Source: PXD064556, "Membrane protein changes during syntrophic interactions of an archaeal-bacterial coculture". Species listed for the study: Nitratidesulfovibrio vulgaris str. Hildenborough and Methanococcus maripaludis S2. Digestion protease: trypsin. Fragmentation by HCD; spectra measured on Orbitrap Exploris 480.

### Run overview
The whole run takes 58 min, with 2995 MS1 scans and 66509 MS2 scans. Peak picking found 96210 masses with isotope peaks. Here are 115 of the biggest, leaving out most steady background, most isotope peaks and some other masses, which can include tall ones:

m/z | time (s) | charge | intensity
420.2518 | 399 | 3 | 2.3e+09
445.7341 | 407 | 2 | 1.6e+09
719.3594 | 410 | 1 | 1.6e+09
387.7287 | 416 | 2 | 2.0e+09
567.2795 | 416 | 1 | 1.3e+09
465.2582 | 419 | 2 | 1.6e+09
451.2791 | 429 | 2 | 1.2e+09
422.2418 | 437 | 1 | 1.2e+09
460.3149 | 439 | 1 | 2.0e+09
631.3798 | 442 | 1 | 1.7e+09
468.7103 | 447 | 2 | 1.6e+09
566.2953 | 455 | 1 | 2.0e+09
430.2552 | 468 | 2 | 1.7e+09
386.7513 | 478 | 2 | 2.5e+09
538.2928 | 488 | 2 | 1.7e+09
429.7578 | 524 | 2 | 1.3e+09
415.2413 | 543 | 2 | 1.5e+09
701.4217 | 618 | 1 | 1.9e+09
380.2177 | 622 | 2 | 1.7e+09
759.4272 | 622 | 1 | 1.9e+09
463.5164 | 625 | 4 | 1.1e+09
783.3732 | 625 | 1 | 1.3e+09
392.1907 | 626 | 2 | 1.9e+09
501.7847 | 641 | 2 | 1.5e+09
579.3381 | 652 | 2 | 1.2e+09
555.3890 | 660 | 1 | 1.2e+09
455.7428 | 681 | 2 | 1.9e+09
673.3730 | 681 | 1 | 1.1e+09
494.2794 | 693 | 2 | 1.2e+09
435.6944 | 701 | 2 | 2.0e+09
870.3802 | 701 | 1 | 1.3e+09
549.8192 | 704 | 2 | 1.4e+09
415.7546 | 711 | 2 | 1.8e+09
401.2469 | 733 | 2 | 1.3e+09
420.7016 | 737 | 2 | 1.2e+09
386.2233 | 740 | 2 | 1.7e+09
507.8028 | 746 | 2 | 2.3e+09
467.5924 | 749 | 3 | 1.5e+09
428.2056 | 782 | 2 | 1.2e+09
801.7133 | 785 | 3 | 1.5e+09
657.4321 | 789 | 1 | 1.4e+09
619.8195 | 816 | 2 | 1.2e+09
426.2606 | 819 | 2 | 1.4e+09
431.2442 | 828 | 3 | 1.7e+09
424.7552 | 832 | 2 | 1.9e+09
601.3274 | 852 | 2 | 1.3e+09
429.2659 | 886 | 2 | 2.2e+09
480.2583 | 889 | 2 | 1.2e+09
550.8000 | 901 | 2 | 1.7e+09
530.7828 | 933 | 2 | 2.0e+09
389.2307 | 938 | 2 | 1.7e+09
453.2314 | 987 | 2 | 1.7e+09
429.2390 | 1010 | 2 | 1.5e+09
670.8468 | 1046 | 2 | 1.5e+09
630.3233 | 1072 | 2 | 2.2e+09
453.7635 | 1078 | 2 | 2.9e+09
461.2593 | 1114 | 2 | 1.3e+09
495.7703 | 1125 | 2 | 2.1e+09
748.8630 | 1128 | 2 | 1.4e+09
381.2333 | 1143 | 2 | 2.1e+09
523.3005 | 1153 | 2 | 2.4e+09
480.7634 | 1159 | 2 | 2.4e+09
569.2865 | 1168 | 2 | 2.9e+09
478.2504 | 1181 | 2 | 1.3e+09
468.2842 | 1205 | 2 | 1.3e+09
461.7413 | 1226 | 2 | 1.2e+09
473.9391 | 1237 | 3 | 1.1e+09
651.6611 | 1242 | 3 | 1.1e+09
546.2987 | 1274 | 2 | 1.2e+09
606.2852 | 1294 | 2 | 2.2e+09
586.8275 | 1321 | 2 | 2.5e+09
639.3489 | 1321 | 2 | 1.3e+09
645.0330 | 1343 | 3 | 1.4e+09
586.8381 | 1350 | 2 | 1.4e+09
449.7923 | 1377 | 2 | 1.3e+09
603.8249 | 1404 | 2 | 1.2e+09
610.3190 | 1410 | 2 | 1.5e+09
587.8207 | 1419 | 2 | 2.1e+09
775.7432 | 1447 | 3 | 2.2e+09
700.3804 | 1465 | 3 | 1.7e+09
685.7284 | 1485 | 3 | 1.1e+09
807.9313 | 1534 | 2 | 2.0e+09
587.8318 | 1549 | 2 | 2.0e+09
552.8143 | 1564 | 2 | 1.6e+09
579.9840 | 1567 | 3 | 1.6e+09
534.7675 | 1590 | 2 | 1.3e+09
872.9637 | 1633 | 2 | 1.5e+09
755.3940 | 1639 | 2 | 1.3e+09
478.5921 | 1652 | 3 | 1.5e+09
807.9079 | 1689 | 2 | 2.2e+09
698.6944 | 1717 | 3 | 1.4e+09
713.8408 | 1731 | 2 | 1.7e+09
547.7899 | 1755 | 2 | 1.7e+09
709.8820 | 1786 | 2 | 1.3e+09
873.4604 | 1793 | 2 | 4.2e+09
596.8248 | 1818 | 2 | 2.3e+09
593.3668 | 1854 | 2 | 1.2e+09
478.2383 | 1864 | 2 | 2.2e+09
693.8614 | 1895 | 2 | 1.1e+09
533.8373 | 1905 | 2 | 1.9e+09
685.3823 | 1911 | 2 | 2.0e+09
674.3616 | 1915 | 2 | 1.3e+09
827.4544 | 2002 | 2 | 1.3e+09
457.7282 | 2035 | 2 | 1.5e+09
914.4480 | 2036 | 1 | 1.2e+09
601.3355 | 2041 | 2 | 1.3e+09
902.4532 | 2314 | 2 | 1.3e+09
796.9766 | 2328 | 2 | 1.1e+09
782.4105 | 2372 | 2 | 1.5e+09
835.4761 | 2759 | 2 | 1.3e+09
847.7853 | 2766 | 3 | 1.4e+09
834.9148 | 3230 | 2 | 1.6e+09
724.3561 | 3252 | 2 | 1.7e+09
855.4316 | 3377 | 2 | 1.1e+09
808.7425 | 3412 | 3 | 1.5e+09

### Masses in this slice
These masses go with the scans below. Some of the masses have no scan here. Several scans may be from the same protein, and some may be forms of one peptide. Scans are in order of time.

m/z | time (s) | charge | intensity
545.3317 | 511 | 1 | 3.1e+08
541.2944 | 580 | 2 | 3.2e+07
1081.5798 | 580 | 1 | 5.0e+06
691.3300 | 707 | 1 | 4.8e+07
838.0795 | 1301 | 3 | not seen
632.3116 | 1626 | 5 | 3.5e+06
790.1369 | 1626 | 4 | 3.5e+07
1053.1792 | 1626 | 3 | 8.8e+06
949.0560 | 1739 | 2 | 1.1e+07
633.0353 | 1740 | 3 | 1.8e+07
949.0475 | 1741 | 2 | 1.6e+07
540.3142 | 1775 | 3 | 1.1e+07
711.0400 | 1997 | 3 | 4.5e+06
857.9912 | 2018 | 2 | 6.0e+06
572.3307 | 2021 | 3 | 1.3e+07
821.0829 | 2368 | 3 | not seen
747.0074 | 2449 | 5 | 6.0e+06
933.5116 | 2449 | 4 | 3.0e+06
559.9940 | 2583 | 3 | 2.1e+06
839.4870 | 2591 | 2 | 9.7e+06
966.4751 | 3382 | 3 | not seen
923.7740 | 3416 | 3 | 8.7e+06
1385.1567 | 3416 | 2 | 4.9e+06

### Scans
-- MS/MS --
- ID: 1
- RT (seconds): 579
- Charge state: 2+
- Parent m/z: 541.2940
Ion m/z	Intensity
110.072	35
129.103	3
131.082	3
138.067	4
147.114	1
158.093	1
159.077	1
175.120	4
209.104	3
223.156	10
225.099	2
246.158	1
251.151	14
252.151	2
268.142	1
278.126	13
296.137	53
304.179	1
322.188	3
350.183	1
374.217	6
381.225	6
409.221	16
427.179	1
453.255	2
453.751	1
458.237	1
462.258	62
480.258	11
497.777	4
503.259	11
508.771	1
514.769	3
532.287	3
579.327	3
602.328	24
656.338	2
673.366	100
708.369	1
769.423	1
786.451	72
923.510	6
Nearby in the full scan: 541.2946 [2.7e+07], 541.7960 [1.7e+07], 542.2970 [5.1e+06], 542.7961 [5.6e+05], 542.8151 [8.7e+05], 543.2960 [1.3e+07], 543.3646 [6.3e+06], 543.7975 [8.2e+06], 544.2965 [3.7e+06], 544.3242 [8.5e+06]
Assigned peaks: 175.120 y(1) +R, 246.158 y(2) +A, 374.217 y(3) +Q, 503.259 y(4) +E, 602.328 y(5) +V, 673.366 y(6) +A, 786.451 y(7) +L, 923.510 y(8) +H, 462.258 y(8)(2+), 497.777 y(9)(2+) +A, 159.077 b(2) +SA, 296.137 b(3) +H, 409.221 b(4) +L, 480.258 b(5) +A, 579.327 b(6) +V, 708.369 b(7) +E, 158.093 y(1)-NH3, 656.338 y(6)-NH3, 769.423 y(7)-NH3, 453.255 y(8)-H2O(2+), 278.126 b(3)-H2O, 131.082 a(2), 268.142 a(3), 381.225 a(4), 532.287 parent-H2O(2+), 209.104 int AH, 223.156 int HL-CO, 251.151 int HL, 322.188 int AHL, 110.072 immonium H
Best candidate: SAHLAVEQAR
Chance of being right: 99%

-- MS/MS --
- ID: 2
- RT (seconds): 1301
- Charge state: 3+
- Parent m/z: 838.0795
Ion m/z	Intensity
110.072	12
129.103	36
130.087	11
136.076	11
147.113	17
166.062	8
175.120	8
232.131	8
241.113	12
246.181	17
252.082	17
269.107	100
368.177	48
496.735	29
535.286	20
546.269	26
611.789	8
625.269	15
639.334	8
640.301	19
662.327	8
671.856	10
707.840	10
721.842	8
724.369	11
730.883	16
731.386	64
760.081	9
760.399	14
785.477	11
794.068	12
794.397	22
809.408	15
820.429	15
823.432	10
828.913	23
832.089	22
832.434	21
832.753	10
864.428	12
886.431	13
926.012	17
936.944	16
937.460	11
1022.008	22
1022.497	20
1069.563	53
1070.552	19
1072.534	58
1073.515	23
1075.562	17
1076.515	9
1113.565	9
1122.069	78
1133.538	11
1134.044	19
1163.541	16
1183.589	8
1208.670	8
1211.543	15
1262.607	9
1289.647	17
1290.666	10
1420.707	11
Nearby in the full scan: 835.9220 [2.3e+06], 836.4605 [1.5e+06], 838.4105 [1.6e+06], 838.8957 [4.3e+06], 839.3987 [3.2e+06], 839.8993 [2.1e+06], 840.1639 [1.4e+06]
Assigned peaks: 147.113 y(1) +K, 246.181 y(2) +V, 1069.563 y(9), 535.286 y(9)(2+), 1289.647 y(11) +GY, 1420.707 y(12) +M, 886.431 y(15)(2+) +HDV, 936.944 y(16)(2+) +T, 1022.008 y(18)(2+) +GL, 1072.534 y(19)(2+) +T, 1122.069 y(20)(2+) +V, 794.068 y(21)(3+) +H, 269.107 b(2) +MH, 368.177 b(3) +V, 639.334 b(6) +TGL, 496.735 b(9)(2+) +THD, 546.269 b(10)(2+) +V, 611.789 b(11)(2+) +M, 640.301 b(12)(2+) +G, 721.842 b(13)(2+) +Y, 1133.538 b(20)(2+), 129.103 y(1)-H2O, 130.087 y(1)-NH3, 1113.565 y(20)-NH3(2+), 1073.515 b(10)-H2O, 241.113 a(2), 110.072 immonium H, 136.076 immonium Y, 794.397 y(21)(3+) iso1, 1134.044 b(20)(2+) iso1
Best candidate: MHVTGLTHDVMGYPTQRPDEVK picked at isotope +1
Chance of being right: 99%

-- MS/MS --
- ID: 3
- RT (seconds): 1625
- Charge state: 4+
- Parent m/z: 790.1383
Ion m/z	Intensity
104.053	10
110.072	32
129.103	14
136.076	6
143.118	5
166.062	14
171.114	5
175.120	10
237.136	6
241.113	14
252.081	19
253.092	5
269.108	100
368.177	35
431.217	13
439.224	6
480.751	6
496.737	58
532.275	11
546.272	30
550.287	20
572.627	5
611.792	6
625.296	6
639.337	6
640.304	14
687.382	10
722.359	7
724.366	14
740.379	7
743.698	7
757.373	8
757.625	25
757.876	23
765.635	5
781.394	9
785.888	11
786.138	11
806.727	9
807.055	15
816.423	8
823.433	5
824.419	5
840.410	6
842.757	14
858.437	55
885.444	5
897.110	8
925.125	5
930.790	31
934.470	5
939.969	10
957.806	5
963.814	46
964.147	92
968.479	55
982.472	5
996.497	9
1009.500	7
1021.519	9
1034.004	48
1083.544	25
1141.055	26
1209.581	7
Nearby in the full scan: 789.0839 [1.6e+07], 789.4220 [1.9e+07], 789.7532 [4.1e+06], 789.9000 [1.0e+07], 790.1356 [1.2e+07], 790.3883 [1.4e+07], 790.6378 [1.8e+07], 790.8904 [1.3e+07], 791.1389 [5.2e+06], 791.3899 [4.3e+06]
Assigned peaks: 175.120 y(1) +R, 550.287 y(4) +MML, 1021.519 y(8), 858.437 y(14)(2+), 572.627 y(14)(3+), 939.969 y(15)(2+) +Y, 968.479 y(16)(2+) +G, 1034.004 y(17)(2+) +M, 1083.544 y(18)(2+) +V, 1141.055 y(19)(2+) +D, 1209.581 y(20)(2+) +H, 806.727 y(20)(3+), 840.410 y(21)(3+) +T, 897.110 y(23)(3+) +GL, 930.790 y(24)(3+) +T, 963.814 y(25)(3+) +V, 1009.500 y(26)(3+) +H, 757.373 y(26)(4+), 269.108 b(2) +MH, 368.177 b(3) +V, 639.337 b(6) +TGL, 740.379 b(7) +T, 439.224 b(8)(2+) +H, 496.737 b(9)(2+) +D, 546.272 b(10)(2+) +V, 611.792 b(11)(2+) +M, 640.304 b(12)(2+) +G, 532.275 y(4)-H2O, 241.113 a(2), 785.888 parent-NH3(4+), 143.118 int GL-CO, 171.114 int GL, 237.136 int HV, 104.053 immonium M, 110.072 immonium H, 136.076 immonium Y, 757.625 y(26)(4+) iso1, 757.876 y(26)(4+) iso2, 786.138 parent-NH3(4+) iso1, 807.055 y(20)(3+) iso1, 964.147 y(25)(3+) iso1
Best candidate: MHVTGLTHDVMGYPTQRPDEVKDMMLR
Chance of being right: 99%

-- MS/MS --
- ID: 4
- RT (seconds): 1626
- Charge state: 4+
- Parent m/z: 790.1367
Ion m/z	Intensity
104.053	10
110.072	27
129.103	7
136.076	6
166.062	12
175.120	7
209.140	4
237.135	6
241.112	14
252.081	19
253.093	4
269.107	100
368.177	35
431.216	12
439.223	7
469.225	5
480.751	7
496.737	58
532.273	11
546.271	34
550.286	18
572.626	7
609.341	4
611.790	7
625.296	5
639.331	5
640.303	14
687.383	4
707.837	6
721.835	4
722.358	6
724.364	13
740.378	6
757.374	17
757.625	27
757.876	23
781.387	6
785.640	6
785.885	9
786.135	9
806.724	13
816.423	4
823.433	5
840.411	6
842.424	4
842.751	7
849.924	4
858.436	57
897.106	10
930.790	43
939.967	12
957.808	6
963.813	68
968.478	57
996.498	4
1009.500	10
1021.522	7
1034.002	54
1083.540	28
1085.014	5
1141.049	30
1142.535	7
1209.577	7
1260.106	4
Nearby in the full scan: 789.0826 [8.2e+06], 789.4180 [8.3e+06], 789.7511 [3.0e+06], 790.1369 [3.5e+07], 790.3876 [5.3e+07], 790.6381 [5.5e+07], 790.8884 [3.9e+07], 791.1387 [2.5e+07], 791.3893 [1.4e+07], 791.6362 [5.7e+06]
The same precursor as scan 3 and at about the same time. The peaks in common include scan 3's y(20)(2+), y(20)(3+), y(21)(3+), y(23)(3+), y(24)(3+), y(25)(3+), y(26)(3+) and y(26)(4+).
Assigned peaks: 175.120 y(1) +R, 550.286 y(4) +MML, 1021.522 y(8), 858.436 y(14)(2+), 572.626 y(14)(3+), 939.967 y(15)(2+) +Y, 968.478 y(16)(2+) +G, 1034.002 y(17)(2+) +M, 1083.540 y(18)(2+) +V, 1141.049 y(19)(2+) +D, 1209.577 y(20)(2+) +H, 806.724 y(20)(3+), 1260.106 y(21)(2+) +T, 840.411 y(21)(3+), 897.106 y(23)(3+) +GL, 930.790 y(24)(3+) +T, 963.813 y(25)(3+) +V, 1009.500 y(26)(3+) +H, 757.374 y(26)(4+), 269.107 b(2) +MH, 368.177 b(3) +V, 469.225 b(4) +T, 639.331 b(6) +GL, 740.378 b(7) +T, 439.223 b(8)(2+) +H, 496.737 b(9)(2+) +D, 546.271 b(10)(2+) +V, 611.790 b(11)(2+) +M, 640.303 b(12)(2+) +G, 721.835 b(13)(2+) +Y, 532.273 y(4)-H2O, 849.924 y(14)-NH3(2+), 241.112 a(2), 785.640 parent-H2O(4+), 785.885 parent-NH3(4+), 209.140 int HV-CO, 237.135 int HV, 253.093 int HD, 104.053 immonium M, 110.072 immonium H, 136.076 immonium Y, 757.625 y(26)(4+) iso1, 757.876 y(26)(4+) iso2, 786.135 parent-NH3(4+) iso1
Best candidate: MHVTGLTHDVMGYPTQRPDEVKDMMLR
Chance of being right: 99%

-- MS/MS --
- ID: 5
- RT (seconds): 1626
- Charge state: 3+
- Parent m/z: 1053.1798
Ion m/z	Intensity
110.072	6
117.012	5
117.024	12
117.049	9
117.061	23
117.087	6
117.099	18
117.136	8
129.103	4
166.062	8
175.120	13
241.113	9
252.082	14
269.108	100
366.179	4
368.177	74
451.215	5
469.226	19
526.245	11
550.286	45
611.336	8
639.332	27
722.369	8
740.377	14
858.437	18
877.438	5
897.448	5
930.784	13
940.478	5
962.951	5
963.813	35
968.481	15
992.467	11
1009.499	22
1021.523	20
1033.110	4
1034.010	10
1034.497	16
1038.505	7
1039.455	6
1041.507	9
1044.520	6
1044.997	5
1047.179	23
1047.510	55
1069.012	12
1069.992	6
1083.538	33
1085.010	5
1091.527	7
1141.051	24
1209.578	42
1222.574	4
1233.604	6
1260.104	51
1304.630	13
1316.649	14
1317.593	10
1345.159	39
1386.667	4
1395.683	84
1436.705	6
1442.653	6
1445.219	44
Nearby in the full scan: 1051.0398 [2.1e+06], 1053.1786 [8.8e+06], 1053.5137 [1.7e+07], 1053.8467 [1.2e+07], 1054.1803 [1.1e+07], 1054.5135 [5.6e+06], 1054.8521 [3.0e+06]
The same neutral mass as scan 4, in a different charge state and at about the same time. The peaks in common include scan 4's y(17)(2+), y(18)(2+), y(19)(2+), y(20)(2+), y(21)(2+), y(24)(3+), y(25)(3+) and y(26)(3+).
Assigned peaks: 175.120 y(1) +R, 550.286 y(4) +MML, 1021.523 y(8), 1233.604 y(10) +PD, 858.437 y(14)(2+), 968.481 y(16)(2+) +GY, 1034.010 y(17)(2+) +M, 1083.538 y(18)(2+) +V, 1141.051 y(19)(2+) +D, 1209.578 y(20)(2+) +H, 1260.104 y(21)(2+) +T, 1316.649 y(22)(2+) +L, 1345.159 y(23)(2+) +G, 1395.683 y(24)(2+) +T, 930.784 y(24)(3+), 1445.219 y(25)(2+) +V, 963.813 y(25)(3+), 1009.499 y(26)(3+) +H, 269.108 b(2) +MH, 368.177 b(3) +V, 469.226 b(4) +T, 526.245 b(5) +G, 639.332 b(6) +L, 740.377 b(7) +T, 877.438 b(8) +H, 992.467 b(9) +D, 1091.527 b(10) +V, 1222.574 b(11) +M, 1442.653 b(13) +GY, 1069.012 b(19)(2+), 1304.630 b(23)(2+), 1386.667 y(24)-H2O(2+), 1436.705 y(25)-NH3(2+), 451.215 b(4)-H2O, 722.369 b(7)-H2O, 241.113 a(2), 611.336 a(6), 1047.179 parent-H2O(3+), 1047.510 parent-NH3(3+), 110.072 immonium H
Best candidate: MHVTGLTHDVMGYPTQRPDEVKDMMLR
Chance of being right: 99%

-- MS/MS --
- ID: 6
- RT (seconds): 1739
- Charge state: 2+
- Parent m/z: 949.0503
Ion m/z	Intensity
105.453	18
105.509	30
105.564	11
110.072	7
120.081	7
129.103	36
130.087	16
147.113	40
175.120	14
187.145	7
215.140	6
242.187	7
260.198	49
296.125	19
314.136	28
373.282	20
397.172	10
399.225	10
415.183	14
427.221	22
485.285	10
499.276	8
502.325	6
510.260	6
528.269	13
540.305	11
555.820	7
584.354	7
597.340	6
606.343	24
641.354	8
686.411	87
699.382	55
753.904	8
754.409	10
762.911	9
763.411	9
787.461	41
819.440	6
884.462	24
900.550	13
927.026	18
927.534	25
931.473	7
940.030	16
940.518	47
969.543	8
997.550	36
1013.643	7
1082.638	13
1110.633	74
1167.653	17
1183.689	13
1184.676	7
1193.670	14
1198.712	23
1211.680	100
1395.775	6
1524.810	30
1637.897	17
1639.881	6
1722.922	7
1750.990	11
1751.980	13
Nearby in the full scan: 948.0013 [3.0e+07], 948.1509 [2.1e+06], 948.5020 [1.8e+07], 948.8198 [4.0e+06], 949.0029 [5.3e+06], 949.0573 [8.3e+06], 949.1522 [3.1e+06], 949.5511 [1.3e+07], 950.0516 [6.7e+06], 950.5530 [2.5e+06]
Assigned peaks: 147.113 y(1) +K, 260.198 y(2) +L, 373.282 y(3) +I, 502.325 y(4) +E, 686.411 y(6) +PS, 787.461 y(7) +T, 900.550 y(8) +I, 1198.712 y(11) +GQI, 215.140 b(2) +TI, 485.285 b(4) +NR, 584.354 b(5) +V, 699.382 b(6) +D, 884.462 b(8) +GQ, 997.550 b(9) +I, 499.276 b(9)(2+), 1110.633 b(10) +I, 555.820 b(10)(2+), 1211.680 b(11) +T, 606.343 b(11)(2+), 1395.775 b(13) +PS, 1524.810 b(14) +E, 762.911 b(14)(2+), 1637.897 b(15) +I, 1750.990 b(16) +L, 129.103 y(1)-H2O, 130.087 y(1)-NH3, 242.187 y(2)-H2O, 1193.670 b(11)-H2O, 597.340 b(11)-H2O(2+), 753.904 b(14)-H2O(2+), 187.145 a(2), 1082.638 a(10), 1183.689 a(11), 296.125 int PSE-H2O, 314.136 int PSE, 399.225 int ITPS, 415.183 int TPSE, 427.221 int PSEI, 540.305 int PSEIL, 754.409 b(14)-H2O(2+) iso1, 763.411 b(14)(2+) iso1, 1751.980 b(16) iso1
Best candidate: TINRVDGQIITPSEILK
Chance of being right: 99%

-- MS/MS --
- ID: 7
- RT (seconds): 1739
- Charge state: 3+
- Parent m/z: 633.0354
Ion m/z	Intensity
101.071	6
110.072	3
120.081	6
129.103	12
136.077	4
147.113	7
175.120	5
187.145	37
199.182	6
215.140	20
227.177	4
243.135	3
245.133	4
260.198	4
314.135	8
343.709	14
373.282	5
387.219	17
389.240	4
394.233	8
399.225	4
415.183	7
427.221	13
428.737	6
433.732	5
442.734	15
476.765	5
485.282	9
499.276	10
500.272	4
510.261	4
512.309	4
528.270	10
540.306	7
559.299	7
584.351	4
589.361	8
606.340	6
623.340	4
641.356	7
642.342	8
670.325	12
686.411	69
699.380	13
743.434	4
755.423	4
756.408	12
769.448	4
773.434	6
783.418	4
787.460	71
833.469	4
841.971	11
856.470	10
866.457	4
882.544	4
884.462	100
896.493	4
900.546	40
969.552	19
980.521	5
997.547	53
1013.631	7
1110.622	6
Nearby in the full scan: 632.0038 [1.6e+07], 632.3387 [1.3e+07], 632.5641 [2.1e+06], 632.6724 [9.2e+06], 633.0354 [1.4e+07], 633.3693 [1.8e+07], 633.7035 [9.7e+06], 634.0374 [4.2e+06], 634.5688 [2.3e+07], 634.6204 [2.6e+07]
Same neutral mass as scan 6, at another charge and at about the same time. Recurring here: that scan's b(10), b(11)(2+), y(1), y(2), y(3), y(6), y(7) and y(8).
Assigned peaks: 147.113 y(1) +K, 260.198 y(2) +L, 373.282 y(3) +I, 187.145 y(3)(2+), 589.361 y(5) +SE, 686.411 y(6) +P, 343.709 y(6)(2+), 787.460 y(7) +T, 394.233 y(7)(2+), 900.546 y(8) +I, 1013.631 y(9) +I, 841.971 y(15)(2+), 215.140 b(2) +TI, 485.282 b(4) +NR, 584.351 b(5) +V, 699.380 b(6) +D, 756.408 b(7) +G, 884.462 b(8) +Q, 442.734 b(8)(2+), 997.547 b(9) +I, 499.276 b(9)(2+), 1110.622 b(10) +I, 606.340 b(11)(2+) +T, 129.103 y(1)-H2O, 769.448 y(7)-H2O, 833.469 y(15)-NH3(2+), 866.457 b(8)-H2O, 433.732 b(8)-H2O(2+), 980.521 b(9)-NH3, 856.470 a(8), 969.552 a(9), 199.182 int II-CO, 227.177 int II, 243.135 int EI, 314.135 int PSE, 399.225 int ITPS, 415.183 int TPSE, 427.221 int PSEI, 540.306 int PSEIL, 101.071 immonium Q
Best candidate: TINRVDGQIITPSEILK
Chance of being right: 99%

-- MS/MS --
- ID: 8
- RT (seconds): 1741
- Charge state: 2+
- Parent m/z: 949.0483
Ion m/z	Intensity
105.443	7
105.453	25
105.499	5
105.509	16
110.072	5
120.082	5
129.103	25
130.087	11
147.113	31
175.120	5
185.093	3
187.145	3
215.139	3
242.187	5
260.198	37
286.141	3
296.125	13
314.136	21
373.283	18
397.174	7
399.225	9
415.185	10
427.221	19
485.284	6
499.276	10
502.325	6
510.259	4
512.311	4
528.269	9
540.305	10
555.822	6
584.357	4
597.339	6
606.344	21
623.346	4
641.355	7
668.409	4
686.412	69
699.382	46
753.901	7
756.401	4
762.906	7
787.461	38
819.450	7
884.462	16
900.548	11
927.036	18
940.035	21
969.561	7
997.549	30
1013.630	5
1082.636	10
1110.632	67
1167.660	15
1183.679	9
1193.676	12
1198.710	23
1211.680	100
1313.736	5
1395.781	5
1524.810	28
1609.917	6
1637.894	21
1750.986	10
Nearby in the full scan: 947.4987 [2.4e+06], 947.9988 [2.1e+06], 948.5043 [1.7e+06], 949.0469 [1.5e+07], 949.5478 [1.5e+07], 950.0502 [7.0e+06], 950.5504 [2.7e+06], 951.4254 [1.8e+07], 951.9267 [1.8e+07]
The same neutral mass as scan 7, in a different charge state and at about the same time. Shared peaks include scan 7's b(11)(2+), y(1), y(2), y(3), y(6), y(7), y(8) and y(9).
Assigned peaks: 147.113 y(1) +K, 260.198 y(2) +L, 373.283 y(3) +I, 502.325 y(4) +E, 686.412 y(6) +PS, 787.461 y(7) +T, 900.548 y(8) +I, 1013.630 y(9) +I, 1198.710 y(11) +GQ, 1313.736 y(12) +D, 215.139 b(2) +TI, 485.284 b(4) +NR, 584.357 b(5) +V, 699.382 b(6) +D, 756.401 b(7) +G, 884.462 b(8) +Q, 997.549 b(9) +I, 499.276 b(9)(2+), 1110.632 b(10) +I, 555.822 b(10)(2+), 1211.680 b(11) +T, 606.344 b(11)(2+), 1524.810 b(14) +PSE, 762.906 b(14)(2+), 1637.894 b(15) +I, 819.450 b(15)(2+), 1750.986 b(16) +L, 129.103 y(1)-H2O, 130.087 y(1)-NH3, 242.187 y(2)-H2O, 1193.676 b(11)-H2O, 597.339 b(11)-H2O(2+), 753.901 b(14)-H2O(2+), 187.145 a(2), 1082.636 a(10), 1183.679 a(11), 940.035 parent-H2O(2+), 185.093 int PS, 286.141 int TPS, 296.125 int PSE-H2O, 314.136 int PSE, 399.225 int ITPS, 415.185 int TPSE, 427.221 int PSEI, 540.305 int PSEIL
Best candidate: TINRVDGQIITPSEILK
Chance of being right: 99%

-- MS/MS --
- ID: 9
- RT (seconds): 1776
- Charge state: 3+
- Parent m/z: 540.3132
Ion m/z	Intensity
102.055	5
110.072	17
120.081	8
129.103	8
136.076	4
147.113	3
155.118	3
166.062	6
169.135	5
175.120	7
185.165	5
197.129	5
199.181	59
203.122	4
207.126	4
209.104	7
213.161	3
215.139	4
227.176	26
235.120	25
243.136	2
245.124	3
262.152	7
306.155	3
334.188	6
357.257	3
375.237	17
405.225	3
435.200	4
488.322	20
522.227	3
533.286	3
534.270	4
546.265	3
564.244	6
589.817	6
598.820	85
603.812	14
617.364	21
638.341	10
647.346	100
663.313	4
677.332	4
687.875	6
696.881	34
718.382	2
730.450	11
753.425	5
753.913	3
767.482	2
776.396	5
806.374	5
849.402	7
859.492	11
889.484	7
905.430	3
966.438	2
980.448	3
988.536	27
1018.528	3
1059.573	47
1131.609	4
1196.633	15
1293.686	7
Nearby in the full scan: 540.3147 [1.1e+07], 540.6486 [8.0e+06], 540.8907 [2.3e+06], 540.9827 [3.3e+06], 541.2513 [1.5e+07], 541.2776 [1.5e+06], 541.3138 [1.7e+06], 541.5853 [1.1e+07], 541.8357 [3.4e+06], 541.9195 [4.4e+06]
Assigned peaks: 175.120 y(1) +R, 262.152 y(2) +S, 375.237 y(3) +I, 488.322 y(4) +I, 617.364 y(5) +E, 730.450 y(6) +L, 859.492 y(7) +E, 988.536 y(8) +E, 1059.573 y(9) +A, 1196.633 y(10) +H, 598.820 y(10)(2+), 1293.686 y(11) +P, 647.346 y(11)(2+), 696.881 y(12)(2+) +V, 753.425 y(13)(2+) +I, 227.176 b(2) +II, 889.484 b(8), 1131.609 b(10) +LE, 245.124 y(2)-NH3, 589.817 y(10)-H2O(2+), 638.341 y(11)-H2O(2+), 687.875 y(12)-H2O(2+), 199.181 a(2), 169.135 int VP-CO, 185.165 int IV-CO, 197.129 int VP, 207.126 int PH-CO, 209.104 int HA, 213.161 int IV, 215.139 int EL-CO, 235.120 int PH, 243.136 int EL, 306.155 int PHA, 334.188 int VPH, 405.225 int VPHA, 435.200 int PHAE, 564.244 int PHAEE, 677.332 int PHAEEL, 102.055 immonium E, 110.072 immonium H
Best candidate: IIVPHAEELEIISR
Chance of being right: 99%

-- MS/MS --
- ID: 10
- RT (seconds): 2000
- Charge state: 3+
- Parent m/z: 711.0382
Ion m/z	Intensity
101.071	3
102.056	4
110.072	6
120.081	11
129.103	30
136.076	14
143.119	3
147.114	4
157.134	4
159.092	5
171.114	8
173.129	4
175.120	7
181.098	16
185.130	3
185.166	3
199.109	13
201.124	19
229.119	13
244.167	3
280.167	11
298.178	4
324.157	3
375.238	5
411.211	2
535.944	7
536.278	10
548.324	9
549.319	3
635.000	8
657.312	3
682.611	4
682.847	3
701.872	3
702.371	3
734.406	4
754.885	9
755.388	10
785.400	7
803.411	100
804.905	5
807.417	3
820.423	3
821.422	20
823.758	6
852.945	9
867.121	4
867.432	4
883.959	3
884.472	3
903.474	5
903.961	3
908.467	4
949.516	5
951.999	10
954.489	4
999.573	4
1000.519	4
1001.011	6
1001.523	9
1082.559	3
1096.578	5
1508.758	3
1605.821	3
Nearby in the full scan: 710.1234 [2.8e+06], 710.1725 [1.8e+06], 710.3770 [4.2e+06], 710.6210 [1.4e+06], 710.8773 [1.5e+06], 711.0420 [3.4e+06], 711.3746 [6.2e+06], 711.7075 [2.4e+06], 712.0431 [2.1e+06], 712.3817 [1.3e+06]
Assigned peaks: 175.120 y(1) +R, 375.238 y(3) +TV, 821.422 y(7), 411.211 y(7)(2+), 949.516 y(8) +K, 1096.578 y(9) +F, 1508.758 y(12) +PEW, 754.885 y(12)(2+), 1605.821 y(13) +P, 803.411 y(13)(2+), 852.945 y(14)(2+) +V, 903.474 y(15)(2+) +T, 951.999 y(16)(2+) +P, 635.000 y(16)(3+), 229.119 b(2) +VE, 201.124 a(2), 298.178 a(3), 171.114 int PT-CO, 181.098 int PT-H2O, 199.109 int PT, 324.157 int PPE, 785.400 int PPEWFK, 102.056 immonium E, 120.081 immonium F, 136.076 immonium Y, 159.092 immonium W, 755.388 y(12)(2+) iso1
Best candidate: VEPTVPPEWFKPYADTVR
Chance of being right: 99%

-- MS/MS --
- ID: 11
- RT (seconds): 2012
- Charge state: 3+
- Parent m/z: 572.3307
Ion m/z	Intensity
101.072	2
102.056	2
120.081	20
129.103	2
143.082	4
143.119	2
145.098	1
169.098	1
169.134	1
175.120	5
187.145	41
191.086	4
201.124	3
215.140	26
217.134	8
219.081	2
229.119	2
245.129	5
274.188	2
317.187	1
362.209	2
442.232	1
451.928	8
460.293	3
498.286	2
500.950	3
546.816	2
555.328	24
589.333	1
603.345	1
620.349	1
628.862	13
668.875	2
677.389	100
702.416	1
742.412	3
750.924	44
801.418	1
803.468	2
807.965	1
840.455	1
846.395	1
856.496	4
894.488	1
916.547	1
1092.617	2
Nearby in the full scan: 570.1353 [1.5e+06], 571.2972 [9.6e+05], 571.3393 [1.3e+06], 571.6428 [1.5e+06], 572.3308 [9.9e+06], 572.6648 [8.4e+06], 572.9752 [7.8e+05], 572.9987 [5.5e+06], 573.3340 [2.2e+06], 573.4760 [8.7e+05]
Assigned peaks: 175.120 y(1) +R, 460.293 y(4) +TLA, 589.333 y(5) +E, 856.496 y(8) +PAV, 555.328 y(10)(2+) +PR, 628.862 y(11)(2+) +F, 677.389 y(12)(2+) +P, 451.928 y(12)(3+), 750.924 y(13)(2+) +F, 500.950 y(13)(3+), 215.140 b(2) +TL, 362.209 b(3) +F, 742.412 y(7)-NH3, 498.286 y(9)-NH3(2+), 1092.617 y(10)-NH3, 546.816 y(10)-NH3(2+), 620.349 y(11)-NH3(2+), 668.875 y(12)-NH3(2+), 187.145 a(2), 169.098 int PA, 217.134 int FP-CO, 245.129 int FP, 102.056 immonium E, 120.081 immonium F
Best candidate: TLFPFPRPAVETLAR
Chance of being right: 99%
Likely co-fragmented peptide: DILTVDTLVR [z=2] - 229.119 b(2), 274.188 y(2), 603.345 y(5), 702.416 y(6), 803.468 y(7), 916.547 y(8)

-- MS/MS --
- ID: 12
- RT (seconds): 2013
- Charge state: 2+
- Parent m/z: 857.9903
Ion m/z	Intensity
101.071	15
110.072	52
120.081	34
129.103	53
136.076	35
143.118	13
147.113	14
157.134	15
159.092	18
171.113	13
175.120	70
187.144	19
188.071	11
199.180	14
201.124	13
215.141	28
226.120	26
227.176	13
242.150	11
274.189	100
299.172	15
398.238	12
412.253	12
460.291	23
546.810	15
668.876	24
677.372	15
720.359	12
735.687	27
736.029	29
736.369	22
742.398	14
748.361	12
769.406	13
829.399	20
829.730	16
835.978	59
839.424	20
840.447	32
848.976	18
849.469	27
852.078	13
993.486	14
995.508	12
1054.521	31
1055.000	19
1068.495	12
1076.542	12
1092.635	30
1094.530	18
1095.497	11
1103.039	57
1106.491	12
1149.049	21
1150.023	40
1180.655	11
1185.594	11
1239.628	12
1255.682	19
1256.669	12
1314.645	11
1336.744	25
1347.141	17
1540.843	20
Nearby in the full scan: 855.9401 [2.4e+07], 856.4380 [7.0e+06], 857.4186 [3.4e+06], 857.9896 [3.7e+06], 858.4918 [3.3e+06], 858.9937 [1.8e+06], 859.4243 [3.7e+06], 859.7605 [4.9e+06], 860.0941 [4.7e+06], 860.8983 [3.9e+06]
Same neutral mass as scan 11, in a different charge state and at about the same time. Recurring here: scan 11's b(2), y(1) and y(4).
Assigned peaks: 175.120 y(1) +R, 460.291 y(4) +TLA, 215.141 b(2) +TL, 1255.682 b(11), 1540.843 b(14) +TLA, 742.398 y(7)-NH3, 1092.635 y(10)-NH3, 546.810 y(10)-NH3(2+), 1336.744 y(12)-NH3, 668.876 y(12)-NH3(2+), 187.144 a(2), 848.976 parent-H2O(2+), 849.469 parent-NH3(2+), 120.081 immonium F
Best candidate: TLFPFPRPAVETLAR
Chance of being right: 60%

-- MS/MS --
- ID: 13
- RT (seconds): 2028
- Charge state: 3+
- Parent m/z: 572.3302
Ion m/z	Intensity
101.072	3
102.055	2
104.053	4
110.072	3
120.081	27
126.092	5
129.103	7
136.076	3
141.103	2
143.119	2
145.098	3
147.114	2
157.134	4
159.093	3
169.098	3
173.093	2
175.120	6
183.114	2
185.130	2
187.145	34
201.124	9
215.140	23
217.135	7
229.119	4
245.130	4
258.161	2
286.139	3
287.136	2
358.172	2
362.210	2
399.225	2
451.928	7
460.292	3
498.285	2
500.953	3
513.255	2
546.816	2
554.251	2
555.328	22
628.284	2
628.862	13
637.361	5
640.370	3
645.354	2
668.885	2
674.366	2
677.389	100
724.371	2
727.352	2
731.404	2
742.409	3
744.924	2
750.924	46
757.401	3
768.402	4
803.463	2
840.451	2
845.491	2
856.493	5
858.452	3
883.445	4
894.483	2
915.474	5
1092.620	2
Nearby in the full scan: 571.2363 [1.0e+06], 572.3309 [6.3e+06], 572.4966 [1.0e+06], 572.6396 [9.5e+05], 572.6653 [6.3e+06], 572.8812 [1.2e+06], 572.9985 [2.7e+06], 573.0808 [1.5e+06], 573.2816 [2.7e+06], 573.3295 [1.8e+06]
The same precursor as scan 11 and at about the same time. The peaks in common include that scan's y(4), y(8), y(10)(2+), y(11)(2+), y(12)(2+), y(12)(3+), y(13)(2+) and y(13)(3+).
Assigned peaks: 175.120 y(1) +R, 460.292 y(4) +TLA, 856.493 y(8), 555.328 y(10)(2+) +PR, 628.862 y(11)(2+) +F, 677.389 y(12)(2+) +P, 451.928 y(12)(3+), 750.924 y(13)(2+) +F, 500.953 y(13)(3+), 215.140 b(2) +TL, 362.210 b(3) +F, 742.409 y(7)-NH3, 498.285 y(9)-NH3(2+), 1092.620 y(10)-NH3, 546.816 y(10)-NH3(2+), 187.145 a(2), 141.103 int PA-CO, 157.134 int LA-CO, 169.098 int PA, 185.130 int LA, 201.124 int VE-CO, 217.135 int FP-CO, 229.119 int VE, 245.130 int FP, 102.055 immonium E, 120.081 immonium F
Best candidate: TLFPFPRPAVETLAR
Chance of being right: 99%

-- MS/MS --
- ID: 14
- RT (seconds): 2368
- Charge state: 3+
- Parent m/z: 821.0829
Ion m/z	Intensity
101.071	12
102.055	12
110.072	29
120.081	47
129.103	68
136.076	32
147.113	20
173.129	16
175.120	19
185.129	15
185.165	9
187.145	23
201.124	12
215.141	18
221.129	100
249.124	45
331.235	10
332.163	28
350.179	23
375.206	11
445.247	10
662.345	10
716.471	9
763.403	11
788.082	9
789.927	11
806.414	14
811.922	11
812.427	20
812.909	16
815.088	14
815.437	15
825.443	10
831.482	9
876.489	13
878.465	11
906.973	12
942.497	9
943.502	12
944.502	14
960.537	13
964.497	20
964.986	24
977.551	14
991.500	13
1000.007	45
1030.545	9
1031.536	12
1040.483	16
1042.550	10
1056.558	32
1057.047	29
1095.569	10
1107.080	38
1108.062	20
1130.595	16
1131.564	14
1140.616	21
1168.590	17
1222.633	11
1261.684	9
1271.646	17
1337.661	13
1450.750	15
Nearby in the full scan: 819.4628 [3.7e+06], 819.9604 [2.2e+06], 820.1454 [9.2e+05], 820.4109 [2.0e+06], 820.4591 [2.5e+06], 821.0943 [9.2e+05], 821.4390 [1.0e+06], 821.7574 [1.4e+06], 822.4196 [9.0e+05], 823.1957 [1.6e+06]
Assigned peaks: none made
Best candidate: no confident match
Seems to contain ions of: TFTIADYAKLDFDEDSGKIALK [z=3] - 147.113 y(1), 249.124 b(2), 331.235 y(3), 716.471 y(7), 960.537 y(9), 1222.633 y(11), 1337.661 y(12), 1450.750 y(13)

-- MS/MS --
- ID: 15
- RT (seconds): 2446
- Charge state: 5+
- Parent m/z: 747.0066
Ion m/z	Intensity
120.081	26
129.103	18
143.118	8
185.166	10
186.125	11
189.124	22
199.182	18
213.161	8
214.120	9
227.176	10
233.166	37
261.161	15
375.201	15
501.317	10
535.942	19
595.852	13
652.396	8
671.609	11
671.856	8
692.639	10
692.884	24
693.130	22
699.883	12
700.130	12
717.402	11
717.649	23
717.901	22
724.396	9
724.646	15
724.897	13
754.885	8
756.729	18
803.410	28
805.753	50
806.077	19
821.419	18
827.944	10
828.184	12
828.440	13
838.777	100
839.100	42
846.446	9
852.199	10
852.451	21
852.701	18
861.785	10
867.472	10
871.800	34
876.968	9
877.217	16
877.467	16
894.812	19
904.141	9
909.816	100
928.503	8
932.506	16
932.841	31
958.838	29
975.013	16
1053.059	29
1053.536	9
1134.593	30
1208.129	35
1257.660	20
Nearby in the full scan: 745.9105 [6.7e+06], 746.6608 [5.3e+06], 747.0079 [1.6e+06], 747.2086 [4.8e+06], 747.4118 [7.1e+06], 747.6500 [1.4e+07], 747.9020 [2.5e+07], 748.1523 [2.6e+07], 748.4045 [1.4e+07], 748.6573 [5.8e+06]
Against scan 10, this peptide measures about 1599.90 Da heavier. The peaks in common include that scan's y(7), y(12)(2+) and y(13)(2+).
Assigned peaks: 821.419 y(7), 754.885 y(12)(2+), 803.410 y(13)(2+) +P, 535.942 y(13)(3+), 867.472 y(22)(3+), 227.176 b(2) +II, 199.182 a(2), 120.081 immonium F
Best candidate: IIVPHAEELEIISRVEPTVPPEWFKPYADTVR
Chance of being right: 60%

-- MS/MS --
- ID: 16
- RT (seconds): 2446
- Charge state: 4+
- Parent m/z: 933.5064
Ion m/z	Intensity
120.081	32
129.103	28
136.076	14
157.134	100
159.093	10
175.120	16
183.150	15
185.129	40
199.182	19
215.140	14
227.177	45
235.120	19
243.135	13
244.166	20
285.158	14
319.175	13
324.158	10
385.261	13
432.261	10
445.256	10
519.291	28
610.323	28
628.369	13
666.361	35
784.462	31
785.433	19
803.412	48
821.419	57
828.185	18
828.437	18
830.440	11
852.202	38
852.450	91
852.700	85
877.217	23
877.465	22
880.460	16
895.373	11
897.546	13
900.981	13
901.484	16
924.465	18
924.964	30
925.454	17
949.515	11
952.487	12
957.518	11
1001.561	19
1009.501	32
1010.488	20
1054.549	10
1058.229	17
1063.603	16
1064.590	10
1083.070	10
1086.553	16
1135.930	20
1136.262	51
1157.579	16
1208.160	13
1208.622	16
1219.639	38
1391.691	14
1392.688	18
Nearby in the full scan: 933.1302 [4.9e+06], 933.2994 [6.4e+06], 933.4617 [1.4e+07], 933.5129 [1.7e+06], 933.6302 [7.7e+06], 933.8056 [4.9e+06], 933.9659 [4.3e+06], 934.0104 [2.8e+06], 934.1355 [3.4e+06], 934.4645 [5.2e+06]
Relative to scan 10, this peptide measures about 1599.90 Da heavier. Recurring here: that scan's y(1), y(7), y(8) and y(13)(2+).
Assigned peaks: 175.120 y(1) +R, 821.419 y(7), 949.515 y(8) +K, 803.412 y(13)(2+), 1135.930 y(29)(3+), 852.202 y(29)(4+), 227.177 b(2) +II, 1063.603 b(19)(2+), 199.182 a(2), 120.081 immonium F, 136.076 immonium Y, 159.093 immonium W, 852.450 y(29)(4+) iso1, 852.700 y(29)(4+) iso2, 1136.262 y(29)(3+) iso1
Best candidate: IIVPHAEELEIISRVEPTVPPEWFKPYADTVR
Chance of being right: 60%
Likely co-fragmented peptide: QAGFASFAEQAEALAAQR [z=2] - 445.256 y(4), 957.518 y(9), 1086.553 y(10), 1391.691 y(13)

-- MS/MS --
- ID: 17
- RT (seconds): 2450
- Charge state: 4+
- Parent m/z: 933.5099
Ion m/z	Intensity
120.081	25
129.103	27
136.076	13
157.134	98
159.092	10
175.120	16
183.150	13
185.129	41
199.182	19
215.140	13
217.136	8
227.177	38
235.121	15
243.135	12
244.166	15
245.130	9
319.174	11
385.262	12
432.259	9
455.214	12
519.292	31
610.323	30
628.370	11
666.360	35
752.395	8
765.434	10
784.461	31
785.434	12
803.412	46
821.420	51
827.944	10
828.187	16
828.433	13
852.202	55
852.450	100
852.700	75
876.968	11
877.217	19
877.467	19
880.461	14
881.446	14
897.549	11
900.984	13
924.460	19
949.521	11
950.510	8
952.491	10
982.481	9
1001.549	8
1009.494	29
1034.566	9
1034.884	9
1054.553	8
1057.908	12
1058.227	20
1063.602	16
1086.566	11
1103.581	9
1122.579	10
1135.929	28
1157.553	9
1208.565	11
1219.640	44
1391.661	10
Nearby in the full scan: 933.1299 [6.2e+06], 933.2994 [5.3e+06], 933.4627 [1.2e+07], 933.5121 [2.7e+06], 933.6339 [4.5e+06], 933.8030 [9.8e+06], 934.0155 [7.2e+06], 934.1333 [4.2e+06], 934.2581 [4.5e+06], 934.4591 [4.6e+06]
Against scan 10, the neutral mass is about 1599.92 Da heavier. Recurring here: that scan's y(1), y(7), y(8) and y(13)(2+).
Assigned peaks: 175.120 y(1) +R, 821.420 y(7), 949.521 y(8) +K, 803.412 y(13)(2+), 1103.581 y(28)(3+), 1135.929 y(29)(3+) +P, 852.202 y(29)(4+), 876.968 y(30)(4+) +V, 227.177 b(2) +II, 1063.602 b(19)(2+), 199.182 a(2), 120.081 immonium F, 136.076 immonium Y, 159.092 immonium W, 852.450 y(29)(4+) iso1, 852.700 y(29)(4+) iso2, 877.217 y(30)(4+) iso1, 877.467 y(30)(4+) iso2
Best candidate: IIVPHAEELEIISRVEPTVPPEWFKPYADTVR
Chance of being right: 60%

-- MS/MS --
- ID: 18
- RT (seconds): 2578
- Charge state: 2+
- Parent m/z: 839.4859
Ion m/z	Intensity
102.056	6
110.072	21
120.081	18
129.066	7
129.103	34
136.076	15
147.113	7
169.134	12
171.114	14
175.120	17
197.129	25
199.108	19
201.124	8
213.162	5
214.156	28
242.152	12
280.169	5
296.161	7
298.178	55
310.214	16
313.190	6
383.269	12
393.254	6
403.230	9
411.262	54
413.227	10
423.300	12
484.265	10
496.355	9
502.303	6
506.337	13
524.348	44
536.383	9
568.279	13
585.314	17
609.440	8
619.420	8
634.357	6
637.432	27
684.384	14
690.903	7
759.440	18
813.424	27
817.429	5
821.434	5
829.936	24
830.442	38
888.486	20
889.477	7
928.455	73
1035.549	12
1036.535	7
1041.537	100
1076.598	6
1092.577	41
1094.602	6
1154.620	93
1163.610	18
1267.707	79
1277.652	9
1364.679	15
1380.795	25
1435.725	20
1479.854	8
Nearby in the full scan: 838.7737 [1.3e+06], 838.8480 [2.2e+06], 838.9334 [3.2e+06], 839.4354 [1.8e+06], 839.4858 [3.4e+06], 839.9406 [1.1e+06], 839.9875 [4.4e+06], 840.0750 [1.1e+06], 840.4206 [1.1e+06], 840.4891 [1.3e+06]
Assigned peaks: 175.120 y(1) +R, 413.227 y(3) +HT, 484.265 y(4) +A, 585.314 y(5) +T, 684.384 y(6) +V, 813.424 y(7) +E, 928.455 y(8) +D, 1041.537 y(9) +I, 1154.620 y(10) +L, 1267.707 y(11) +L, 634.357 y(11)(2+), 1380.795 y(12) +I, 690.903 y(12)(2+), 1479.854 y(13) +V, 199.108 b(2) +TP, 298.178 b(3) +V, 411.262 b(4) +I, 524.348 b(5) +L, 637.432 b(6) +L, 280.169 b(3)-H2O, 393.254 b(4)-H2O, 506.337 b(5)-H2O, 619.420 b(6)-H2O, 171.114 a(2), 383.269 a(4), 496.355 a(5), 609.440 a(6), 169.134 int PV-CO, 197.129 int PV, 201.124 int VT, 213.162 int VI, 310.214 int PVI, 423.300 int PVIL, 536.383 int PVILL, 102.056 immonium E, 110.072 immonium H
Best candidate: TPVILLIDEVTAHTR
Chance of being right: 99%
Likely co-fragmented peptide: QIASNAGFEGSIVVER [z=2] - 242.152 b(2), 313.190 b(3), 403.230 y(3), 502.303 y(4), 759.440 y(7), 888.486 y(8), 1035.549 y(9), 1092.577 y(10), 1163.610 y(11), 1277.652 y(12), 1364.679 y(13), 1435.725 y(14)

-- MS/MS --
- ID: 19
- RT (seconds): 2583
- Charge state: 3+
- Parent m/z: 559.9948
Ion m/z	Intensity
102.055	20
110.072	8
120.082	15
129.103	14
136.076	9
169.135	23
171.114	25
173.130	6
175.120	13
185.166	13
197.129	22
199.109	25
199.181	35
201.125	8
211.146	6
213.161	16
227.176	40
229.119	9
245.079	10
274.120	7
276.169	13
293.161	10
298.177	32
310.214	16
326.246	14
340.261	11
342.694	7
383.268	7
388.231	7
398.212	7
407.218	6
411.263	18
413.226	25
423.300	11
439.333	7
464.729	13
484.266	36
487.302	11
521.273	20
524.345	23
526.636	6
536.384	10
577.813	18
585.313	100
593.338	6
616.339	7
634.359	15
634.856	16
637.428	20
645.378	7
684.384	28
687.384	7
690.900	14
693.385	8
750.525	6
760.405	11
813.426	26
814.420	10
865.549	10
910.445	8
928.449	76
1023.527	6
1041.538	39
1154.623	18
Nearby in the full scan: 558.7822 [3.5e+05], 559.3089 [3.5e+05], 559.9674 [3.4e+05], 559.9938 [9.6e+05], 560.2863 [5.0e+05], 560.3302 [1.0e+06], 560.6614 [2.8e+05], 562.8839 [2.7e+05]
Same neutral mass as scan 18, at another charge and at about the same time. Shared peaks include scan 18's y(5), y(6), y(7), y(8), y(9), y(10), y(11)(2+) and y(12)(2+).
Assigned peaks: 175.120 y(1) +R, 276.169 y(2) +T, 413.226 y(3) +H, 484.266 y(4) +A, 585.313 y(5) +T, 293.161 y(5)(2+), 684.384 y(6) +V, 342.694 y(6)(2+), 813.426 y(7) +E, 407.218 y(7)(2+), 928.449 y(8) +D, 464.729 y(8)(2+), 1041.538 y(9) +I, 521.273 y(9)(2+), 1154.623 y(10) +L, 577.813 y(10)(2+), 634.359 y(11)(2+) +L, 690.900 y(12)(2+) +I, 199.109 b(2) +TP, 298.177 b(3) +V, 411.263 b(4) +I, 524.345 b(5) +L, 637.428 b(6) +L, 750.525 b(7) +I, 865.549 b(8) +D, 398.212 y(7)-H2O(2+), 910.445 y(8)-H2O, 1023.527 y(9)-H2O, 171.114 a(2), 383.268 a(4), 169.135 int PV-CO, 173.130 int VT-CO, 185.166 int VI-CO, 197.129 int PV, 199.181 int IL-CO, 201.125 int VT, 213.161 int VI, 227.176 int IL, 229.119 int ID, 245.079 int DE, 310.214 int PVI, 326.246 int VIL, 340.261 int ILL, 423.300 int PVIL, 439.333 int VILL, 536.384 int PVILL, 102.055 immonium E, 110.072 immonium H, 634.856 y(11)(2+) iso1
Best candidate: TPVILLIDEVTAHTR
Chance of being right: 99%

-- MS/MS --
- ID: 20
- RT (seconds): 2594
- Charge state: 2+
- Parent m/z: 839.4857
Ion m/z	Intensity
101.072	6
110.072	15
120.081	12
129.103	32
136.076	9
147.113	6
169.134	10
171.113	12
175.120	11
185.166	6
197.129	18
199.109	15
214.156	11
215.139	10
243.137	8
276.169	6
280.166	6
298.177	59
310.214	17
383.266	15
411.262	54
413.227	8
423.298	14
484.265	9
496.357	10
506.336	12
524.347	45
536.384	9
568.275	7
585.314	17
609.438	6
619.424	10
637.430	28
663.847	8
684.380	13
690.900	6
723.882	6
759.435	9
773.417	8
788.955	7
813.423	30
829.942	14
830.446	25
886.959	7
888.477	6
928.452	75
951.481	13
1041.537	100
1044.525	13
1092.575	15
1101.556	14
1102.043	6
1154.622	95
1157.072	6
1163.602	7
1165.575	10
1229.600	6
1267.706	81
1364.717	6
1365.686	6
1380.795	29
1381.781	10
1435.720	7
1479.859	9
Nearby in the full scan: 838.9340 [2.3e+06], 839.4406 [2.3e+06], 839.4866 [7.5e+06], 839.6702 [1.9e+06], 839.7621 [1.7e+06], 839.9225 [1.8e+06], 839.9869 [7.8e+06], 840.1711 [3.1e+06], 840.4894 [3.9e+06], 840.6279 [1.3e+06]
Same precursor as scan 18 and at about the same time. The peaks in common include scan 18's y(7), y(8), y(9), y(10), y(11), y(12), y(12)(2+) and y(13).
Assigned peaks: 175.120 y(1) +R, 276.169 y(2) +T, 413.227 y(3) +H, 484.265 y(4) +A, 585.314 y(5) +T, 684.380 y(6) +V, 813.423 y(7) +E, 928.452 y(8) +D, 1041.537 y(9) +I, 1154.622 y(10) +L, 1267.706 y(11) +L, 1380.795 y(12) +I, 690.900 y(12)(2+), 1479.859 y(13) +V, 788.955 y(14)(2+) +P, 199.109 b(2) +TP, 298.177 b(3) +V, 411.262 b(4) +I, 524.347 b(5) +L, 637.430 b(6) +L, 280.166 b(3)-H2O, 506.336 b(5)-H2O, 619.424 b(6)-H2O, 171.113 a(2), 383.266 a(4), 609.438 a(6), 169.134 int PV-CO, 197.129 int PV, 310.214 int PVI, 423.298 int PVIL, 536.384 int PVILL, 110.072 immonium H
Best candidate: TPVILLIDEVTAHTR
Chance of being right: 99%
Likely co-fragmented peptide: QIASNAGFEGSIVVER [z=2] - 759.435 y(7), 888.477 y(8), 1092.575 y(10), 1435.720 y(14)

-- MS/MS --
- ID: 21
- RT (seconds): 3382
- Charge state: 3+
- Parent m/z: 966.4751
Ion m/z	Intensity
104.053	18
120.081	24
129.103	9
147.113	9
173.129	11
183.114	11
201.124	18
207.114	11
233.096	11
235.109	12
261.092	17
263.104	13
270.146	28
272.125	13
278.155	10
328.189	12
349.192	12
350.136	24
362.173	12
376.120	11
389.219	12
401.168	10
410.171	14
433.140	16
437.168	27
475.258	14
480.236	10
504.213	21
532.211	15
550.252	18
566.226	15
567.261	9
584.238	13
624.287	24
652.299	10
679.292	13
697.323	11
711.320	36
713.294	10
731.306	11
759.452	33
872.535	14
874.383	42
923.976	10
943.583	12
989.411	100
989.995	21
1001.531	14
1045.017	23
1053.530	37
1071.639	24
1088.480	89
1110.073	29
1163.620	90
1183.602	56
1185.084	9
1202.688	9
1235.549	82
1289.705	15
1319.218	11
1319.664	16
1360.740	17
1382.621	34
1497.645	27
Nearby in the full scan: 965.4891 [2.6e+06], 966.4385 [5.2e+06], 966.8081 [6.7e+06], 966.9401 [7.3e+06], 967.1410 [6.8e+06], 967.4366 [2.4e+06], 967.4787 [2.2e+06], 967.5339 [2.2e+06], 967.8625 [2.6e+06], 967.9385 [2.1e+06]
Assigned peaks: 147.113 y(1) +K, 759.452 y(8), 872.535 y(9) +I, 943.583 y(10) +A, 1071.639 y(12) +GA, 1202.688 y(13) +M, 1289.705 y(14) +S, 1360.740 y(15) +A, 923.976 y(19)(2+), 1053.530 y(21)(2+) +QM, 1110.073 y(22)(2+) +I, 1183.602 y(23)(2+) +F, 261.092 b(2) +ME, 376.120 b(3) +D, 433.140 b(4) +G, 532.211 b(5) +V, 679.292 b(6) +F, 129.103 y(1)-H2O, 1045.017 y(21)-NH3(2+), 233.096 a(2), 504.213 a(5), 272.125 int DGV, 389.219 int FIQ, 401.168 int EDGV, 104.053 immonium M, 120.081 immonium F
Best candidate: MEDGVFIQMEDEIASMGAAIGASLAGRK
Chance of being right: 99%
Likely co-fragmented peptide: ISSFDFFVDYSGSMAMK [z=2] - 201.124 b(2), 278.155 y(2), 349.192 y(3), 480.236 y(4), 550.252 b(5), 624.287 y(6), 697.323 b(6), 711.320 y(7), 874.383 y(8), 989.411 y(9), 1088.480 y(10), 1235.549 y(11), 1382.621 y(12), 1497.645 y(13)

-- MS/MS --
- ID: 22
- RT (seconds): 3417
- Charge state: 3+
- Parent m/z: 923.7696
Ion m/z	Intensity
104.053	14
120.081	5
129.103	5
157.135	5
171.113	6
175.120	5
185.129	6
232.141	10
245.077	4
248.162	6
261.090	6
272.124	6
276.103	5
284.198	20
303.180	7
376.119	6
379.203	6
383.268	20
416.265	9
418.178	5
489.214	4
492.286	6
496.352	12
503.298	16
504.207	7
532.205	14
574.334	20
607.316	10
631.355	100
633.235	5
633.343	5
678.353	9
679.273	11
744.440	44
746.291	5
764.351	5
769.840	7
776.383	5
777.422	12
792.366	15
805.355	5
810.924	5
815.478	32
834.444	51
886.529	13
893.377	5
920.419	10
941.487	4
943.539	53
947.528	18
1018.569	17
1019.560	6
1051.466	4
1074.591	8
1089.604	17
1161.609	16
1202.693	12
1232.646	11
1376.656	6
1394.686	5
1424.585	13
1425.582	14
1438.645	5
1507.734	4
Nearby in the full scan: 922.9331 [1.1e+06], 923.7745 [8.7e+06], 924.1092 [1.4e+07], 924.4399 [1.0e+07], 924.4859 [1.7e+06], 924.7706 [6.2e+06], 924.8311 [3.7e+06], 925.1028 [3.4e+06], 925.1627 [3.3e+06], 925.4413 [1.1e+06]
Compared with scan 21, the neutral mass is about 128.12 Da lighter. The peaks in common include scan 21's b(2), b(3) and b(5). Moved by the same mass: scan 21's y(10) to 815.478 (y(9) here), y(12) to 943.539 (y(11) here), y(13) to 1074.591 (y(12) here), y(14) to 1161.609 (y(13) here), y(15) to 1232.646 (y(14) here).
Assigned peaks: 175.120 y(1) +R, 232.141 y(2) +G, 303.180 y(3) +A, 416.265 y(4) +L, 503.298 y(5) +S, 574.334 y(6) +A, 631.355 y(7) +G, 744.440 y(8) +I, 815.478 y(9) +A, 943.539 y(11) +GA, 1074.591 y(12) +M, 1161.609 y(13) +S, 1232.646 y(14) +A, 261.090 b(2) +ME, 376.119 b(3) +D, 532.205 b(5) +GV, 679.273 b(6) +F, 792.366 b(7) +I, 920.419 b(8) +Q, 1051.466 b(9) +M, 1424.585 b(12) +EDE, 157.135 int IA-CO, 171.113 int IG, 185.129 int IA, 245.077 int ED, 272.124 int DGV, 276.103 int SMG, 104.053 immonium M, 120.081 immonium F, 1425.582 b(12) iso1
Best candidate: MEDGVFIQMEDEIASMGAAIGASLAGR
Chance of being right: 99%

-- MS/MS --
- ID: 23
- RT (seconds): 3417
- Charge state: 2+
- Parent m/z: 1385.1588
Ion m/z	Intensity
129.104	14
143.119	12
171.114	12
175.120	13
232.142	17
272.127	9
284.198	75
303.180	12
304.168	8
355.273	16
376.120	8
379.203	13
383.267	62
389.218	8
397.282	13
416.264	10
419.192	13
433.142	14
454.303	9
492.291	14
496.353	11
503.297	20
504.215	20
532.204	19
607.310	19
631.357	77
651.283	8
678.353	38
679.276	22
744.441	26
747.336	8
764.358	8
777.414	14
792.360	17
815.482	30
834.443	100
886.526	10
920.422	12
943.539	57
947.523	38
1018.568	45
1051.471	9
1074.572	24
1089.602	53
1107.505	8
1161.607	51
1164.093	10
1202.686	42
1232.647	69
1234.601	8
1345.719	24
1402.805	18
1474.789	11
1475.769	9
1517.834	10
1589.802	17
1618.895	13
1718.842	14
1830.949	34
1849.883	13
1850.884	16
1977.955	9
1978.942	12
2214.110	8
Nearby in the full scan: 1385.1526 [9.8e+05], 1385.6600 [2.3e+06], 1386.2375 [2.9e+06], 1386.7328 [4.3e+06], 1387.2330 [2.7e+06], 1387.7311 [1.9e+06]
Same neutral mass as scan 22, in a different charge state and at about the same time. Shared peaks include scan 22's y(5), y(7), y(8), y(9), y(11), y(12), y(13) and y(14).
Assigned peaks: 175.120 y(1) +R, 232.142 y(2) +G, 303.180 y(3) +A, 416.264 y(4) +L, 503.297 y(5) +S, 631.357 y(7) +GA, 744.441 y(8) +I, 815.482 y(9) +A, 886.526 y(10) +A, 943.539 y(11) +G, 1074.572 y(12) +M, 1161.607 y(13) +S, 1232.647 y(14) +A, 1345.719 y(15) +I, 1474.789 y(16) +E, 1589.802 y(17) +D, 1718.842 y(18) +E, 1849.883 y(19) +M, 1977.955 y(20) +Q, 376.120 b(3) +MED, 433.142 b(4) +G, 532.204 b(5) +V, 679.276 b(6) +F, 792.360 b(7) +I, 920.422 b(8) +Q, 1051.471 b(9) +M, 504.215 a(5), 651.283 a(6), 143.119 int IG-CO, 171.114 int IG, 272.127 int DGV, 304.168 int GVF, 389.218 int FIQ, 419.192 int DGVF, 1850.884 y(19) iso1, 1978.942 y(20) iso1
Best candidate: MEDGVFIQMEDEIASMGAAIGASLAGR
Chance of being right: 99%

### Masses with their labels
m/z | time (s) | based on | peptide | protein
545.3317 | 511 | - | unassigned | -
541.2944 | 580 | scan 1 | SAHLAVEQAR | Pyruvate ferredoxin oxidoreductase, alpha subunit, putative (Q72AP7)
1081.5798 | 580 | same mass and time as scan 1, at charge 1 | SAHLAVEQAR | Pyruvate ferredoxin oxidoreductase, alpha subunit, putative (Q72AP7)
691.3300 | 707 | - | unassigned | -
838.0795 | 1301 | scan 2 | MHVTGLTHDVMGYPTQRPDEVK picked at isotope +1 | Pyruvate ferredoxin oxidoreductase, alpha subunit, putative (Q72AP7)
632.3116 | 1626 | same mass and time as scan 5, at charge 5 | MHVTGLTHDVMGYPTQRPDEVKDMMLR | Pyruvate ferredoxin oxidoreductase, alpha subunit, putative (Q72AP7)
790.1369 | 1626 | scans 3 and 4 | MHVTGLTHDVMGYPTQRPDEVKDMMLR | Pyruvate ferredoxin oxidoreductase, alpha subunit, putative (Q72AP7)
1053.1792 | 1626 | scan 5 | MHVTGLTHDVMGYPTQRPDEVKDMMLR | Pyruvate ferredoxin oxidoreductase, alpha subunit, putative (Q72AP7)
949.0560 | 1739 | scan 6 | TINRVDGQIITPSEILK | Pyruvate ferredoxin oxidoreductase, alpha subunit, putative (Q72AP7)
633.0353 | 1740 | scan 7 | TINRVDGQIITPSEILK | Pyruvate ferredoxin oxidoreductase, alpha subunit, putative (Q72AP7)
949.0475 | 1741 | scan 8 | TINRVDGQIITPSEILK | Pyruvate ferredoxin oxidoreductase, alpha subunit, putative (Q72AP7)
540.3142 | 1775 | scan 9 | IIVPHAEELEIISR | Pyruvate ferredoxin oxidoreductase, alpha subunit, putative (Q72AP7)
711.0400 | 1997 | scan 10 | VEPTVPPEWFKPYADTVR | Pyruvate ferredoxin oxidoreductase, alpha subunit, putative (Q72AP7)
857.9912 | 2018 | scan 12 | TLFPFPRPAVETLAR (uncertain) | Pyruvate ferredoxin oxidoreductase, alpha subunit, putative (Q72AP7), if the peptide is right
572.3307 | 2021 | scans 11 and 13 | TLFPFPRPAVETLAR | Pyruvate ferredoxin oxidoreductase, alpha subunit, putative (Q72AP7)
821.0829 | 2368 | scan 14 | unassigned | -
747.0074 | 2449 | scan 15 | IIVPHAEELEIISRVEPTVPPEWFKPYADTVR (uncertain) | Pyruvate ferredoxin oxidoreductase, alpha subunit, putative (Q72AP7), if the peptide is right
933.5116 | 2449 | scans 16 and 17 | IIVPHAEELEIISRVEPTVPPEWFKPYADTVR (uncertain) | Pyruvate ferredoxin oxidoreductase, alpha subunit, putative (Q72AP7), if the peptide is right
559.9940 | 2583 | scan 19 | TPVILLIDEVTAHTR | Pyruvate ferredoxin oxidoreductase, alpha subunit, putative (Q72AP7)
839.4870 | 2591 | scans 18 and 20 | TPVILLIDEVTAHTR | Pyruvate ferredoxin oxidoreductase, alpha subunit, putative (Q72AP7)
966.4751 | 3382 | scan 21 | MEDGVFIQMEDEIASMGAAIGASLAGRK | Pyruvate ferredoxin oxidoreductase, alpha subunit, putative (Q72AP7)
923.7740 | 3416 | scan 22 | MEDGVFIQMEDEIASMGAAIGASLAGR | Pyruvate ferredoxin oxidoreductase, alpha subunit, putative (Q72AP7)
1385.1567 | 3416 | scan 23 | MEDGVFIQMEDEIASMGAAIGASLAGR | Pyruvate ferredoxin oxidoreductase, alpha subunit, putative (Q72AP7)

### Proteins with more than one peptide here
- Scans 1, 2, 3, 4, 5, 6, 7, 8, 9, 10, 11, 13, 18, 19, 20, 21, 22 and 23: 10 peptides of Pyruvate ferredoxin oxidoreductase, alpha subunit, putative (DVU_1945, Q72AP7, Nitratidesulfovibrio vulgaris). These scans cover residues 55-82, 172-186, 189-220, 234-260, 296-305, 318-332 and 363-379 of its 382 residues. Scans 12, 15, 16 and 17 may belong here too.